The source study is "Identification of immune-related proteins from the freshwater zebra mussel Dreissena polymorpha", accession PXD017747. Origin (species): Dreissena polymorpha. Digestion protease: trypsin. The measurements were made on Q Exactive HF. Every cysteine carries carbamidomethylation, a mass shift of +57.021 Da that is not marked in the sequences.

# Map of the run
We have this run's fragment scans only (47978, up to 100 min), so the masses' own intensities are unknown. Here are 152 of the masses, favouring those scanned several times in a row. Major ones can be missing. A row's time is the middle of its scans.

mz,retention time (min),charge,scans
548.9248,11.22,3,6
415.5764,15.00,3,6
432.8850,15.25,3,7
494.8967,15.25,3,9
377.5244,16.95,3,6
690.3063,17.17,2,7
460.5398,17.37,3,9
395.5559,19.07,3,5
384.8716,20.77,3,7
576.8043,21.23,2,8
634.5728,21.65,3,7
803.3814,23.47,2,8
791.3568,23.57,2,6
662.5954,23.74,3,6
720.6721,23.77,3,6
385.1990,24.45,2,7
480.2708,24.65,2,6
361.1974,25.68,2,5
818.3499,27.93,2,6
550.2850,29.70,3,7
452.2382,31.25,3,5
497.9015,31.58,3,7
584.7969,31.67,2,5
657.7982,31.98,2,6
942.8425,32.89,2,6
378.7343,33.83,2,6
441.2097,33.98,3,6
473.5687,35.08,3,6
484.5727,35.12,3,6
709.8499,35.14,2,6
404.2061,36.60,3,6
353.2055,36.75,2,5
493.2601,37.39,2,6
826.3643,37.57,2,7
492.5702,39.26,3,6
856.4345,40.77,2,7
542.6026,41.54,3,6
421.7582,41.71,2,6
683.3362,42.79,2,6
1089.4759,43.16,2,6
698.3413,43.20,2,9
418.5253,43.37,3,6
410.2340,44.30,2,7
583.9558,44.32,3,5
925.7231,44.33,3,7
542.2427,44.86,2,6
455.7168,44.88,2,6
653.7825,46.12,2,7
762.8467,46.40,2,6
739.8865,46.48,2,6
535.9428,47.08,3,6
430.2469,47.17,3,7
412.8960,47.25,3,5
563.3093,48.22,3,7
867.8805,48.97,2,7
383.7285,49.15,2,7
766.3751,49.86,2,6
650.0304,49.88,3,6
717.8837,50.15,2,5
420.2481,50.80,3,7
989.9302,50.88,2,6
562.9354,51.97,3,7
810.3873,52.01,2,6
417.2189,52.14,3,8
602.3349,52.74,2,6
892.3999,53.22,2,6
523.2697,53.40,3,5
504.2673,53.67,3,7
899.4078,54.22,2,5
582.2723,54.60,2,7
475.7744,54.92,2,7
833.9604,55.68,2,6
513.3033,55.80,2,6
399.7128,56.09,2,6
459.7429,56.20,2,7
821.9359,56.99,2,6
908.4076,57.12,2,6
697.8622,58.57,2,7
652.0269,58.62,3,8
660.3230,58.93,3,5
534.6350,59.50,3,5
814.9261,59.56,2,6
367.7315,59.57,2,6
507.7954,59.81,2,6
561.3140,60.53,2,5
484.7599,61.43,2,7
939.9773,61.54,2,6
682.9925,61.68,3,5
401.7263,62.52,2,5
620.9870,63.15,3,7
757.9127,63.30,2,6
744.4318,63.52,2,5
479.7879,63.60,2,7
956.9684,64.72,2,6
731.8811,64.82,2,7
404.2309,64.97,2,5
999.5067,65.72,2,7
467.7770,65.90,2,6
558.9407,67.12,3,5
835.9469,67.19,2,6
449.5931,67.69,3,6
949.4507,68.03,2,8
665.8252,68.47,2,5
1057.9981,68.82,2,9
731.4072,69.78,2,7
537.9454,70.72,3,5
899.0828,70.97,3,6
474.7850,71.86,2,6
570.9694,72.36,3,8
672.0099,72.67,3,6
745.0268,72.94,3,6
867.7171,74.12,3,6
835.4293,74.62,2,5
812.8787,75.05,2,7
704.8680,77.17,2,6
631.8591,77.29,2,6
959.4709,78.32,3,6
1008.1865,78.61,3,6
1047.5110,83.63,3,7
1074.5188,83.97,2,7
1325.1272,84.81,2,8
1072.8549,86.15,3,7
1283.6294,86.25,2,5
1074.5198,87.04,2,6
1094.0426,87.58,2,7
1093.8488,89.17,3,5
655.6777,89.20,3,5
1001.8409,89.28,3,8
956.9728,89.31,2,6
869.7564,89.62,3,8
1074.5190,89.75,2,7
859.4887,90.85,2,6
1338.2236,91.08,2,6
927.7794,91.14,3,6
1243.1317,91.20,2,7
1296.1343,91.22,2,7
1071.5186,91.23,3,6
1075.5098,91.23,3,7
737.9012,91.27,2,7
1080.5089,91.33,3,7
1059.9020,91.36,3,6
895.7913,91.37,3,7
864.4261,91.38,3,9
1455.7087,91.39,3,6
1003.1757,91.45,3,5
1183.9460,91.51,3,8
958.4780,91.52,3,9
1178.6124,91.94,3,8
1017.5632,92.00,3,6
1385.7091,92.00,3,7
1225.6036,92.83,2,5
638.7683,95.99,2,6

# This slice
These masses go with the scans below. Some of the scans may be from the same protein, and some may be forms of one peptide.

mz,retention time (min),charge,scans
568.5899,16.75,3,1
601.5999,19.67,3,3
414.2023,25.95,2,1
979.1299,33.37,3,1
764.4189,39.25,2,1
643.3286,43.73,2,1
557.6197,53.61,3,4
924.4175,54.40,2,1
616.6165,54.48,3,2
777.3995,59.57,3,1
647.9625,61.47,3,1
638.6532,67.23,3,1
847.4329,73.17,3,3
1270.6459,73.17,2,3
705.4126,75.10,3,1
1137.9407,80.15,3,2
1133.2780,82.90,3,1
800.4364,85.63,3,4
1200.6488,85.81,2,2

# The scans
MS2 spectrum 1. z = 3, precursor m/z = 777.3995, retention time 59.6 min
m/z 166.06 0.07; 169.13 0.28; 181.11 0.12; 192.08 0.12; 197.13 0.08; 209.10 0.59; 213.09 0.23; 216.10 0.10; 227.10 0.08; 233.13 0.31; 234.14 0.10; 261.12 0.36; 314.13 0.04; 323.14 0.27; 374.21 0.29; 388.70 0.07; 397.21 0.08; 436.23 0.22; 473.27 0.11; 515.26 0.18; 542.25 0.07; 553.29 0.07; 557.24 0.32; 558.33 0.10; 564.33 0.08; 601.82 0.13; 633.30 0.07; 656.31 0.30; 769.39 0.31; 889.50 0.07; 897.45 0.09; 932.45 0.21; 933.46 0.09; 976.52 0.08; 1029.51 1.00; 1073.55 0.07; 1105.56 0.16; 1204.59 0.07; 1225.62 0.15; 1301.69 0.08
Assigned peaks:
y2	234.14
y3	397.21
y4	557.24
y5	656.31
y6	769.39
y7	932.45
y8	1029.51
y8(2+)	515.26
y10	1225.62
b2	209.10
b3	323.14
b4	436.23
b5	564.33
b7(2+)	388.70
b8	889.50
b9	976.52
b10	1105.56
b10(2+)	553.29
b11(2+)	601.82
b12	1301.69
a2	181.11
internal PV-CO	169.13
internal PV	197.13
internal PD	213.09
internal EP	227.10
internal PY-CO	233.13
internal PY	261.12
internal SEP	314.13
internal PYI	374.21
internal VPYI	473.27
internal PDISE	542.25
internal PYIVC	633.30
Likeliest peptide: AHNLKPDISEPVPYIVCYSK
Assignment confidence: 0.99
Next best: none in contention

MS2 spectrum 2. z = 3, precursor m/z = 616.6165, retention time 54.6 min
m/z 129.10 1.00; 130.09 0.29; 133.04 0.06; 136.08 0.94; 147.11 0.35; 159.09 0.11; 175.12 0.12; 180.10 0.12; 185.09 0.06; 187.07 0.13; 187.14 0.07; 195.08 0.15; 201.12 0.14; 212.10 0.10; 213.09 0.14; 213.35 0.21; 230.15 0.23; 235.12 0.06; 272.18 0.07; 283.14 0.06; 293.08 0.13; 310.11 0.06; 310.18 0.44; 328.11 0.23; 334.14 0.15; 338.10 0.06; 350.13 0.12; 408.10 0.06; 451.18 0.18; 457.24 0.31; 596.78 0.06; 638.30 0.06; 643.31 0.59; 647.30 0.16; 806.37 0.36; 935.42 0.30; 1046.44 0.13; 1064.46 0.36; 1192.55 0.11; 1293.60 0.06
Assigned peaks:
y1	147.11
y2	310.18
y3	457.24
y5	643.31
y6	806.37
y7	935.42
y8	1064.46
y9	1192.55
y9(2+)	596.78
y10	1293.60
y10(2+)	647.30
b2	212.10
y1-H2O	129.10
y1-NH3	130.09
y8-H2O	1046.44
y10-H2O(2+)	638.30
b2-NH3	195.08
b3-NH3	310.11
internal PD-CO	185.09
internal GE	187.07
internal PD	213.09
internal TK	230.15
internal PDD	328.11
internal GEF	334.14
internal EYG	350.13
immonium Y	136.08
Likeliest peptide: NPDDITKEEYGEFYK
Assignment confidence: 0.99
Next best: none in contention

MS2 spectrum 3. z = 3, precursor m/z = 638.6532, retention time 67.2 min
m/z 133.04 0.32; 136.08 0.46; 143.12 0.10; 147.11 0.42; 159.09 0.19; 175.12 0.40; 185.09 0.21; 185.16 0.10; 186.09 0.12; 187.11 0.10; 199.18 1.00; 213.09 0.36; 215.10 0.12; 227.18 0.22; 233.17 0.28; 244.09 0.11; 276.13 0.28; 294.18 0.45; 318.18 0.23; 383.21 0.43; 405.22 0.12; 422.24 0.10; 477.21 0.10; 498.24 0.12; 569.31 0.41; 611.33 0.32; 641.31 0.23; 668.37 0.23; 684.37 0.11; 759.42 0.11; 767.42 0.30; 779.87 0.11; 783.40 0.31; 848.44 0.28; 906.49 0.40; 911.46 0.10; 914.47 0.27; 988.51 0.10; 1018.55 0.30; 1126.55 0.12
Assigned peaks: nothing assigned
Likeliest peptide: no confident match

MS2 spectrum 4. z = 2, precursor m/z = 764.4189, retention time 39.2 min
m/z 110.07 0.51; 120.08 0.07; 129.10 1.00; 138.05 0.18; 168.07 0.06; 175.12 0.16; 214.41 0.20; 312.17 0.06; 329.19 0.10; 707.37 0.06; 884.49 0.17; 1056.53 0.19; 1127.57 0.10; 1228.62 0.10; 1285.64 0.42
Assigned peaks:
y1	175.12
y3	329.19
y9	884.49
y11	1056.53
y12	1127.57
y13	1228.62
y14	1285.64
y15(2+)	707.37
y3-NH3	312.17
Likeliest peptide: LKGTAGDTGNIGLPGR with an M+1 precursor
Assignment confidence: 0.99
Next best: none in contention

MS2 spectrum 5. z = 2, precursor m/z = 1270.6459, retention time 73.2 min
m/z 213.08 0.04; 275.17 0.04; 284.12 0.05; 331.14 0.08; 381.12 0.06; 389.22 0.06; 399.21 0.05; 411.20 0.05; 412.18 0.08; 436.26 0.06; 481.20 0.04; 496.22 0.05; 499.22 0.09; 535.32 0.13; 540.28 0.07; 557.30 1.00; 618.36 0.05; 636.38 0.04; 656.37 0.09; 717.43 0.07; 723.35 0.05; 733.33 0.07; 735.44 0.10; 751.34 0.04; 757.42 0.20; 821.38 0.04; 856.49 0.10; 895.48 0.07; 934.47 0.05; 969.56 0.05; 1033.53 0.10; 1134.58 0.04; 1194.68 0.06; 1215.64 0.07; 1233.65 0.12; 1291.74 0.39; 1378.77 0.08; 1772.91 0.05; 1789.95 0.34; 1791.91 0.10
Assigned peaks:
y3	275.17
y4	389.22
y6	557.30
y7	656.37
y8	757.42
y9	856.49
y12	1194.68
y13	1291.74
y14	1378.77
y18	1789.95
y18(2+)	895.48
b3	331.14
b7	751.34
y6-NH3	540.28
y18-NH3	1772.91
b7-H2O	733.33
a7	723.35
internal PGE	284.12
internal CYG	381.12
internal PANGA	411.20
internal PGEQ	412.18
internal PPQL	436.26
internal PGEQS	499.22
internal PPQLV	535.32
Likeliest peptide: GLCYGSLPGEQSPPQLVTVPANGAK
Assignment confidence: 0.99
Next best: none in contention

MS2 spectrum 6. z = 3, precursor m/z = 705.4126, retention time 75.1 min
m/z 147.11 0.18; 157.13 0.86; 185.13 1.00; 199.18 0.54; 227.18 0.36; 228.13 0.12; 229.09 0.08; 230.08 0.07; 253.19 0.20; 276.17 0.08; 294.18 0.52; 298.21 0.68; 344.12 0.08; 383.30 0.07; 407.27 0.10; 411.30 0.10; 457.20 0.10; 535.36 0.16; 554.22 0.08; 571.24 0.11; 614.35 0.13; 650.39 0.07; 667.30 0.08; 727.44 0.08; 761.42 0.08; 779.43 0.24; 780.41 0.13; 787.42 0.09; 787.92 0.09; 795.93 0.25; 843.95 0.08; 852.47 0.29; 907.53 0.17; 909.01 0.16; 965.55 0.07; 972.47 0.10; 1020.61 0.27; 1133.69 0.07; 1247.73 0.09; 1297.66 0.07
Assigned peaks: nothing assigned
Likeliest peptide: unknown

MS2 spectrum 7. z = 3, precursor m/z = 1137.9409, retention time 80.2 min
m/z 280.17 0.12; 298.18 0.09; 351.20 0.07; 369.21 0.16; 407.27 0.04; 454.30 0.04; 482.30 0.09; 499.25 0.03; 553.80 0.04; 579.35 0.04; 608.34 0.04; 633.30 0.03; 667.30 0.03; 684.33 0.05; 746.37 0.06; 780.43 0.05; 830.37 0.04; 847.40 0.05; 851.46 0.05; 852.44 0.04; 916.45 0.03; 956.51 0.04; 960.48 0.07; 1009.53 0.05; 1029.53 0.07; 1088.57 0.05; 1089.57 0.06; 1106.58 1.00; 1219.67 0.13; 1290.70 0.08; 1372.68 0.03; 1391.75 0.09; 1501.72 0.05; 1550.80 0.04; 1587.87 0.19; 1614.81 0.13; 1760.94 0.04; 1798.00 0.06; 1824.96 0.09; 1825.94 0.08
Assigned peaks:
y5	608.34
y7	780.43
y8	851.46
y10	1009.53
y11	1106.58
y11(2+)	553.80
y12	1219.67
y13	1290.70
y14	1391.75
y16	1587.87
y18	1798.00
b5	499.25
b13	1372.68
b14	1501.72
b15	1614.81
y11-H2O	1088.57
y11-NH3	1089.57
b15-CH4SO	1550.80
b17-CH4SO	1760.94
internal PVT-H2O	280.17
internal PVT	298.18
internal PVTA	369.21
internal PLPV	407.27
internal PVTAL	482.30
internal PLPVTA	579.35
Likeliest peptide: LNVGDSPSVKM(ox)EVELPLPVTALPGTATANAYIK
Assignment confidence: 0.90
Next best: none in contention

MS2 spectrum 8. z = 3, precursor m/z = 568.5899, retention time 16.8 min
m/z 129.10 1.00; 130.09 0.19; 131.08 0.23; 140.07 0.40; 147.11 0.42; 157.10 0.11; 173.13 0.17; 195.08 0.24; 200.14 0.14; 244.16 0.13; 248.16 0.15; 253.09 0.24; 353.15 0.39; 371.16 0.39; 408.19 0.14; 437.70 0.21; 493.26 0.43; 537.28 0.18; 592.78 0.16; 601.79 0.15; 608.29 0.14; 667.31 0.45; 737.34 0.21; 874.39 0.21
Assigned peaks:
y1	147.11
y2	248.16
y5	493.26
y6	608.29
y7	737.34
y8	874.39
y8(2+)	437.70
y11(2+)	601.79
y12(2+)	667.31
b4	371.16
y1-H2O	129.10
y1-NH3	130.09
y11-H2O(2+)	592.78
b2-H2O	195.08
b4-H2O	353.15
internal AK	200.14
Likeliest peptide: (pyro)-QTGTMEAKHEDSGTTK
Assignment confidence: 0.99
Next best: none in contention

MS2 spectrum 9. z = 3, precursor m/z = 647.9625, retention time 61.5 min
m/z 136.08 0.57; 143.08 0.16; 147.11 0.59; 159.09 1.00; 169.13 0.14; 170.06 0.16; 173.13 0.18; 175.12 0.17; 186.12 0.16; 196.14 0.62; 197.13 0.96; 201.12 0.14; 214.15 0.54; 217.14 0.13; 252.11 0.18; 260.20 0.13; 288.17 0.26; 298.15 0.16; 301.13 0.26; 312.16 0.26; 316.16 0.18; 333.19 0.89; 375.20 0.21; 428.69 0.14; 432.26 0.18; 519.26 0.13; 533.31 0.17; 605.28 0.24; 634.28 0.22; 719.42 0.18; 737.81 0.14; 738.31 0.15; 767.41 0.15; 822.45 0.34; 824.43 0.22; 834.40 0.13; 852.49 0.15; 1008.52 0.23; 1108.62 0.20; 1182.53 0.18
Assigned peaks:
y1	147.11
y2	333.19
y3	432.26
y4	533.31
y6	767.41
y7	824.43
y10	1182.53
y2-NH3	316.16
y6-H2O(2+)	375.20
b3-NH3	312.16
b5-H2O	605.28
b7-H2O(2+)	428.69
a2	214.15
internal IS-CO	173.13
internal IS	201.12
internal HN	252.11
internal YH	301.13
immonium Y	136.08
immonium W	159.09
Likeliest peptide: QISMYHNEDGSFTVWK
Assignment confidence: 0.90
Next best: none in contention

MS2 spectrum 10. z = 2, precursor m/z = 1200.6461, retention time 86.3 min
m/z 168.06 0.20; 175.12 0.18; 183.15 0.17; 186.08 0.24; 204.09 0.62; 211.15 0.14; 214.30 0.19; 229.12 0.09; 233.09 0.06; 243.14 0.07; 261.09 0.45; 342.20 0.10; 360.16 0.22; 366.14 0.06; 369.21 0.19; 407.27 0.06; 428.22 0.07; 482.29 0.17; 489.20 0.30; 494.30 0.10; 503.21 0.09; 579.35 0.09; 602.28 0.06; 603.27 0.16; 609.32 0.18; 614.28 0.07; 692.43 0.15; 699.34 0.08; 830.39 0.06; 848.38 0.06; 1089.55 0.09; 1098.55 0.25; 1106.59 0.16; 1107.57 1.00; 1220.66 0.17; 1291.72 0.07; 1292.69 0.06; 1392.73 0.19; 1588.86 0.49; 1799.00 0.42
Assigned peaks:
y4	494.30
y5	609.32
y11	1107.57
y12	1220.66
y14	1392.73
y16	1588.86
y18	1799.00
b2	261.09
b3	360.16
b4	489.20
b5	602.28
b6	699.34
y11-H2O	1089.55
a2	233.09
internal LP-CO	183.15
internal LP	211.15
internal EV	229.12
internal EL	243.14
internal VEL	342.20
internal PVTA	369.21
internal PLPV	407.27
internal PLPVTA	579.35
Likeliest peptide: MEVELPLPVTALPGTATAN(deam)AYIK
Assignment confidence: 0.98
Next best: none in contention

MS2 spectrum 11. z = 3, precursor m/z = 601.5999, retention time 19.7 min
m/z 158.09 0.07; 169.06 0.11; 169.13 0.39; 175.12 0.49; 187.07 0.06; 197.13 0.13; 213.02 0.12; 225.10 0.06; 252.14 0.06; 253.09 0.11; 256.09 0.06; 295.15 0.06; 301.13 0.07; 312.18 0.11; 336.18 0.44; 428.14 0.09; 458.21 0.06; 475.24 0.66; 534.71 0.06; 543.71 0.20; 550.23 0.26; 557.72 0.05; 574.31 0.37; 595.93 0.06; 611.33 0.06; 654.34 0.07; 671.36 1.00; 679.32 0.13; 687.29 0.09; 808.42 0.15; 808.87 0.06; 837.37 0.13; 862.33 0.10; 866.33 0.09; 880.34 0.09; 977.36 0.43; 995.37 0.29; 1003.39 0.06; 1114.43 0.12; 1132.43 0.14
Assigned peaks:
y1	175.12
y2	312.18
y3	475.24
y4	574.31
y5	671.36
y5(2+)	336.18
y6	808.42
y10(2+)	679.32
y13(2+)	808.87
y14(2+)	837.37
b2	187.07
b8	880.34
b9	995.37
b10	1132.43
y1-NH3	158.09
y2-NH3	295.15
y3-NH3	458.21
y5-NH3	654.34
b2-H2O	169.06
b3-H2O	256.09
b5-H2O	428.14
b8-H2O	862.33
b9-H2O	977.36
b10-H2O	1114.43
b10-H2O(2+)	557.72
internal PV-CO	169.13
internal PV	197.13
internal DH-CO	225.10
internal DH	253.09
internal YH	301.13
internal DYRD	550.23
Likeliest peptide: EGSGDYRDDHPVYHR
Assignment confidence: 0.99
Next best: none in contention

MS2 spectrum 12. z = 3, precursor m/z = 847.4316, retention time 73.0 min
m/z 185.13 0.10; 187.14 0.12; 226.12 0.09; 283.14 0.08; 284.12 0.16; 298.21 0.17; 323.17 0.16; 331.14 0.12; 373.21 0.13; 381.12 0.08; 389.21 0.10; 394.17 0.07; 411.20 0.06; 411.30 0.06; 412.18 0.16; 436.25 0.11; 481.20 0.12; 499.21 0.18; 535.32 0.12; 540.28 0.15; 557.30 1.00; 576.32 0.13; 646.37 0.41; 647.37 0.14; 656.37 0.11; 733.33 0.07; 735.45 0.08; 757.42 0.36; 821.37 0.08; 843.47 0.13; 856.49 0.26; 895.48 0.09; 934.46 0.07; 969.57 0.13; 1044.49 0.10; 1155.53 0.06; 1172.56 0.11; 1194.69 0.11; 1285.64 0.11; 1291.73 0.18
Same neutral mass as scan 5, in a different charge state and at about the same time. Recurring here: scan 5's y4, y6, y7, y8, y9, y12, y13 and y18(2+).
Assigned peaks:
y4	389.21
y6	557.30
y7	656.37
y8	757.42
y9	856.49
y10	969.57
y12	1194.69
y13	1291.73
y13(2+)	646.37
y18(2+)	895.48
b3	331.14
y6-NH3	540.28
b7-H2O	733.33
internal PQ	226.12
internal PAN	283.14
internal PGE	284.12
internal PPQ	323.17
internal CYG	381.12
internal PANGA	411.20
internal PGEQ	412.18
internal PPQL	436.25
internal PGEQS	499.21
internal PPQLV	535.32
Likeliest peptide: GLCYGSLPGEQSPPQLVTVPANGAK
Assignment confidence: 0.90
Next best: none in contention

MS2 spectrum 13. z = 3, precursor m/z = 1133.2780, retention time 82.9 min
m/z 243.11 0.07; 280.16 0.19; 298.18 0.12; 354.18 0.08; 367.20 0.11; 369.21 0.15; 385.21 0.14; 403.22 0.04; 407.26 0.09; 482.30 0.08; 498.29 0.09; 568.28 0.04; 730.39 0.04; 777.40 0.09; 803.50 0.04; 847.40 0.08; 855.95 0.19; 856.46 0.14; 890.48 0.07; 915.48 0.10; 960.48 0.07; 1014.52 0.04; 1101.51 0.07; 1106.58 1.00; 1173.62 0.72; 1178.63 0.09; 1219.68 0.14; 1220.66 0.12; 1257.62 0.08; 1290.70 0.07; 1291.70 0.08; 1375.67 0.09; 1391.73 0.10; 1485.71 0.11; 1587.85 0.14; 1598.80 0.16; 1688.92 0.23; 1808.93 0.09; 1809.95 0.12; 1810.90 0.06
Assigned peaks:
y11	1106.58
y12	1219.68
y13	1290.70
y14	1391.73
y16	1587.85
b12	1257.62
b14	1485.71
b15	1598.80
b17	1808.93
b4-NH3	367.20
b6-H2O	568.28
internal PVT-H2O	280.16
internal PVT	298.18
internal PVTA	369.21
internal PLPV	407.26
internal PVTAL	482.30
y13+i	1291.70
Likeliest peptide: LNVGDSPSVKMEVELPLPVTALPGTATANAYIK with an M+2 precursor
Assignment confidence: 0.90
Next best: none in contention

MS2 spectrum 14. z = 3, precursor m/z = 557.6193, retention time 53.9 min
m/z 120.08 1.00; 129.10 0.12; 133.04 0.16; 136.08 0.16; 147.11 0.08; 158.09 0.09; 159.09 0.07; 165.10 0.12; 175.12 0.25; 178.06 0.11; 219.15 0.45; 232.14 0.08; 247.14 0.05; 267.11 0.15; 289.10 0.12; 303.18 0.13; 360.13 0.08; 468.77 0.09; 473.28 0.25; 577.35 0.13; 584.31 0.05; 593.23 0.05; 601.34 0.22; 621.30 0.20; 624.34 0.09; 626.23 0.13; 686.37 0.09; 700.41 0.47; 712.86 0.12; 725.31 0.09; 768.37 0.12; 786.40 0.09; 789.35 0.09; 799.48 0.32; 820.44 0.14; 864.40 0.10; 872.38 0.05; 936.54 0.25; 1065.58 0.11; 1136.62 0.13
Assigned peaks:
y1	175.12
y2	232.14
y3	303.18
y5	473.28
y6	601.34
y7	700.41
y8	799.48
y9	936.54
y9(2+)	468.77
y10	1065.58
y11	1136.62
y13(2+)	712.86
y14(2+)	786.40
b2	247.14
b7	872.38
y1-NH3	158.09
y6-NH3	584.31
a2	219.15
internal CQ	289.10
internal CQA	360.13
immonium F	120.08
immonium C(cam)	133.04
Likeliest peptide: VFCQAEHVVQGIAGR
Assignment confidence: 0.99
Next best: none in contention

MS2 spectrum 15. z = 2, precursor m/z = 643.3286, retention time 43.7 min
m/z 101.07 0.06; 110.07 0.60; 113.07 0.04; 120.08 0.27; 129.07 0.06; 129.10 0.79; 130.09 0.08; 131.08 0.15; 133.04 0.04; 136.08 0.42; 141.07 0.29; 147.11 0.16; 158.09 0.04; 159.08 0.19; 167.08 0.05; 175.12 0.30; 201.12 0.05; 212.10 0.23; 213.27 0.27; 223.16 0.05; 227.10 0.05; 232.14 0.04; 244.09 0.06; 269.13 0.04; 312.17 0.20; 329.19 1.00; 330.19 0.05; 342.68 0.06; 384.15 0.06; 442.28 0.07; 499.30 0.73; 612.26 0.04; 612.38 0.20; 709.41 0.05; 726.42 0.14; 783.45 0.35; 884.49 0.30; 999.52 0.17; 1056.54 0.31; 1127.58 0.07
Assigned peaks:
y1	175.12
y2	232.14
y3	329.19
y4	442.28
y5	499.30
y6	612.38
y7	726.42
y8	783.45
y9	884.49
y10	999.52
y11	1056.54
y12	1127.58
b2	159.08
y1-NH3	158.09
y3-NH3	312.17
y7-NH3	709.41
b2-H2O	141.07
b3-H2O	212.10
b4-H2O	269.13
b5-H2O	384.15
a2	131.08
internal AG-CO	101.07
internal AG	129.07
internal AGD	244.09
Likeliest peptide: GTAGDTGNIGLPGR
Assignment confidence: 0.99
Next best: none in contention

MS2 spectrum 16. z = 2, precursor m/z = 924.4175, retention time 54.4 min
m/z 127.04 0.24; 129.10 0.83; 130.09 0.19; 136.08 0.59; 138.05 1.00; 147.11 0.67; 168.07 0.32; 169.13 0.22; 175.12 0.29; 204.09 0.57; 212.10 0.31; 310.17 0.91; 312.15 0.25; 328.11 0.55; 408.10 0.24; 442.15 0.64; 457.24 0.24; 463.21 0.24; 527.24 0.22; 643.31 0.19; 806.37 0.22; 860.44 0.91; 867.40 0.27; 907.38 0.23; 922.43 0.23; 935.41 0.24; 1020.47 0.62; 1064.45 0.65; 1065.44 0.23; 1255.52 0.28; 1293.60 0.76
Same neutral mass as scan 2, at another charge and at about the same time. Recurring here: that scan's y1, y2, y3, y5, y6, y7, y8 and y10.
Assigned peaks:
y1	147.11
y2	310.17
y3	457.24
y5	643.31
y6	806.37
y7	935.41
y8	1064.45
y10	1293.60
y14(2+)	867.40
b2	212.10
b4	442.15
y1-H2O	129.10
y1-NH3	130.09
internal PDD	328.11
immonium Y	136.08
Likeliest peptide: NPDDITKEEYGEFYK
Assignment confidence: 0.99
Next best: none in contention

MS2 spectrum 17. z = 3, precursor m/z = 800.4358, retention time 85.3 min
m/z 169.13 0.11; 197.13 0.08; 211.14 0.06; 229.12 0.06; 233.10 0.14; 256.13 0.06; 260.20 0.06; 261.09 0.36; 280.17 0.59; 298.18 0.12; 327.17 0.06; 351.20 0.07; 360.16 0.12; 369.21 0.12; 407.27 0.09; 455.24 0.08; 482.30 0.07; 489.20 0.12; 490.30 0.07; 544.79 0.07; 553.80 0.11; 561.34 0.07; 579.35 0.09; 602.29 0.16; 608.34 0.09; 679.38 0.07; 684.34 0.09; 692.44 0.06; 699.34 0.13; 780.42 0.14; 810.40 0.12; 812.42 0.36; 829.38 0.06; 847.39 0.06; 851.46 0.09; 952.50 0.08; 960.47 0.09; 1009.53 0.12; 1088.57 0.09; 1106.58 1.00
Compared with scan 10, the neutral mass is about 0.99 Da lighter. Shared peaks include that scan's b2, b3, b4, b5 and b6. Shifted by that mass: that scan's y5 to 608.34, y11 to 1106.58.
Assigned peaks:
y2	260.20
y5	608.34
y6	679.38
y7	780.42
y8	851.46
y9	952.50
y10	1009.53
y11	1106.58
y11(2+)	553.80
b2	261.09
b3	360.16
b4	489.20
b5	602.29
b6	699.34
b7	812.42
y11-H2O	1088.57
y11-H2O(2+)	544.79
a2	233.10
internal PV-CO	169.13
internal PV	197.13
internal LP	211.14
internal EV	229.12
internal PGT	256.13
internal PVT-H2O	280.17
internal PVT	298.18
internal PGTA	327.17
internal PVTA	369.21
internal PLPV	407.27
internal PVTAL	482.30
internal PLPVTA	579.35
Likeliest peptide: MEVELPLPVTALPGTATANAYIK
Assignment confidence: 0.99
Next best: none in contention

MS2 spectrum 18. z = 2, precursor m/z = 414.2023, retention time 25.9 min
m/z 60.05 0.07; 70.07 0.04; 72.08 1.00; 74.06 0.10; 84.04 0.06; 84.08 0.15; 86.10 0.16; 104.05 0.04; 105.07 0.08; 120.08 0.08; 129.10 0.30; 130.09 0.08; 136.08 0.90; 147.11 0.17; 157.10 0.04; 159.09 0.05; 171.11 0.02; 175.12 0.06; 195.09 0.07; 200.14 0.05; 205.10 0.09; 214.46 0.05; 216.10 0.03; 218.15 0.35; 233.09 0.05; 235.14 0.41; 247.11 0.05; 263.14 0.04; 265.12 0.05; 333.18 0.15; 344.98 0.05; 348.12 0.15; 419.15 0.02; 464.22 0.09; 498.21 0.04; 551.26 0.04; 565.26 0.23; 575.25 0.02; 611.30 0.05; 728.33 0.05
Assigned peaks:
y1	147.11
y2	218.15
y3	333.18
y4	464.22
y5	565.26
y6	728.33
b2	263.14
y1-H2O	129.10
y1-NH3	130.09
y2-H2O	200.14
a2	235.14
internal TM-CO	205.10
internal TM	233.09
internal YT-H2O	247.11
internal YT	265.12
internal TMD	348.12
immonium V	72.08
immonium T	74.06
immonium K-NH3	84.08
immonium M	104.05
immonium Y	136.08
Likeliest peptide: VYTMDAK
Assignment confidence: 0.99
Next best: none in contention

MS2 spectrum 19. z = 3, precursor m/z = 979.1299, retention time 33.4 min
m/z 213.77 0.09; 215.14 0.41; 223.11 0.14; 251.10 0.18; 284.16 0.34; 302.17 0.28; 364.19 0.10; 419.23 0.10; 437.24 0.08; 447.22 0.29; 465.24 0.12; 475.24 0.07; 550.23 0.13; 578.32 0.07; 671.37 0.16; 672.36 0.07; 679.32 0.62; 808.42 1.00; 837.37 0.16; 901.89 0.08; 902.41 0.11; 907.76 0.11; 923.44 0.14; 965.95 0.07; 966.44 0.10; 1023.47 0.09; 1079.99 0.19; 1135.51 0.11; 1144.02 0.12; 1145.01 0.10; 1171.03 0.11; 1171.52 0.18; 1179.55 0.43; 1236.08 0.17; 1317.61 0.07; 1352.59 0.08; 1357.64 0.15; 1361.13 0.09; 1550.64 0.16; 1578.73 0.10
Relative to scan 11, this peptide measures about 1132.59 Da heavier. Shared peaks include that scan's y3, y5, y6, y10(2+) and y14(2+).
Assigned peaks:
y3	475.24
y5	671.37
y6	808.42
y7	923.44
y10	1357.64
y10(2+)	679.32
y14(2+)	837.37
y15(2+)	901.89
y16(2+)	965.95
y18(2+)	1079.99
y19(2+)	1144.02
y20(2+)	1179.55
y21(2+)	1236.08
y22(2+)	1317.61
y23(2+)	1361.13
y23(3+)	907.76
b2	215.14
b3	302.17
b4	465.24
b5	578.32
b15	1578.73
y19-NH3(2+)	1135.51
y20-NH3(2+)	1171.03
b3-H2O	284.16
b4-H2O	447.22
a4	437.24
internal SY-CO	223.11
internal SY	251.10
internal LSY	364.19
internal DYRD	550.23
y16(2+)+i	966.44
Likeliest peptide: TLSYIAQNNKEGSGDYRDDHPVYHR
Assignment confidence: 0.99
Next best: none in contention

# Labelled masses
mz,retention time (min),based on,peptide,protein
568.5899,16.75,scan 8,(pyro)-QTGTMEAKHEDSGTTK,Alpha-2-macroglobulin domain-containing protein (A0A9D4DPQ8)
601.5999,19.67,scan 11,EGSGDYRDDHPVYHR,Alpha-2-macroglobulin domain-containing protein (A0A9D4DPQ8)
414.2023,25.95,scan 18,VYTMDAK,Uncharacterized protein (A0A9D4K1K1)
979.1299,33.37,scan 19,TLSYIAQNNKEGSGDYRDDHPVYHR,Alpha-2-macroglobulin domain-containing protein (A0A9D4DPQ8)
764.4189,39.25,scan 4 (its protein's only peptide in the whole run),LKGTAGDTGNIGLPGR with an M+1 precursor,PLAT domain-containing protein (A0A9D4IPY6) (rests on one peptide)
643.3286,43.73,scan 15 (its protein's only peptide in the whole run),GTAGDTGNIGLPGR,PLAT domain-containing protein (A0A9D4IPY6) (rests on one peptide)
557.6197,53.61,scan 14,VFCQAEHVVQGIAGR,Alpha-2-macroglobulin domain-containing protein (A0A9D4DPQ8)
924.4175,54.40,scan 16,NPDDITKEEYGEFYK,Histidine kinase/HSP90-like ATPase domain-containing protein (A0A9D4L5F0)
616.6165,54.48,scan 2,NPDDITKEEYGEFYK,Histidine kinase/HSP90-like ATPase domain-containing protein (A0A9D4L5F0)
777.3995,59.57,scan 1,AHNLKPDISEPVPYIVCYSK,Alpha-2-macroglobulin domain-containing protein (A0A9D4DPQ8)
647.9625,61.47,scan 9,QISMYHNEDGSFTVWK,Alpha-2-macroglobulin domain-containing protein (A0A9D4DPQ8)
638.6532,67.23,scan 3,unknown,-
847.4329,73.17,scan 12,GLCYGSLPGEQSPPQLVTVPANGAK,Alpha-2-macroglobulin domain-containing protein (A0A9D4DPQ8)
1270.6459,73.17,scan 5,GLCYGSLPGEQSPPQLVTVPANGAK,Alpha-2-macroglobulin domain-containing protein (A0A9D4DPQ8)
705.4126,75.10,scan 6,unknown,-
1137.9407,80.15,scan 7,LNVGDSPSVKM(ox)EVELPLPVTALPGTATANAYIK,Alpha-2-macroglobulin domain-containing protein (A0A9D4DPQ8)
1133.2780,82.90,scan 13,LNVGDSPSVKMEVELPLPVTALPGTATANAYIK with an M+2 precursor,Alpha-2-macroglobulin domain-containing protein (A0A9D4DPQ8)
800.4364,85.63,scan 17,MEVELPLPVTALPGTATANAYIK,Alpha-2-macroglobulin domain-containing protein (A0A9D4DPQ8)
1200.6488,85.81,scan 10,MEVELPLPVTALPGTATAN(deam)AYIK,Alpha-2-macroglobulin domain-containing protein (A0A9D4DPQ8)

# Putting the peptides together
- Scans 1, 5, 7, 8, 9, 10, 11, 12, 13, 14, 17 and 19: 9 peptides of Alpha-2-macroglobulin domain-containing protein (DPMN_187017, A0A9D4DPQ8). These scans cover residues 282-301, 468-492, 567-599, 644-659, 667-682, 697-711 and 717-741 of its 946 residues.
- Scans 4 and 15: 2 peptides of PLAT domain-containing protein (DPMN_160260, A0A9D4IPY6). These scans cover residues 25-40 of its 95 residues.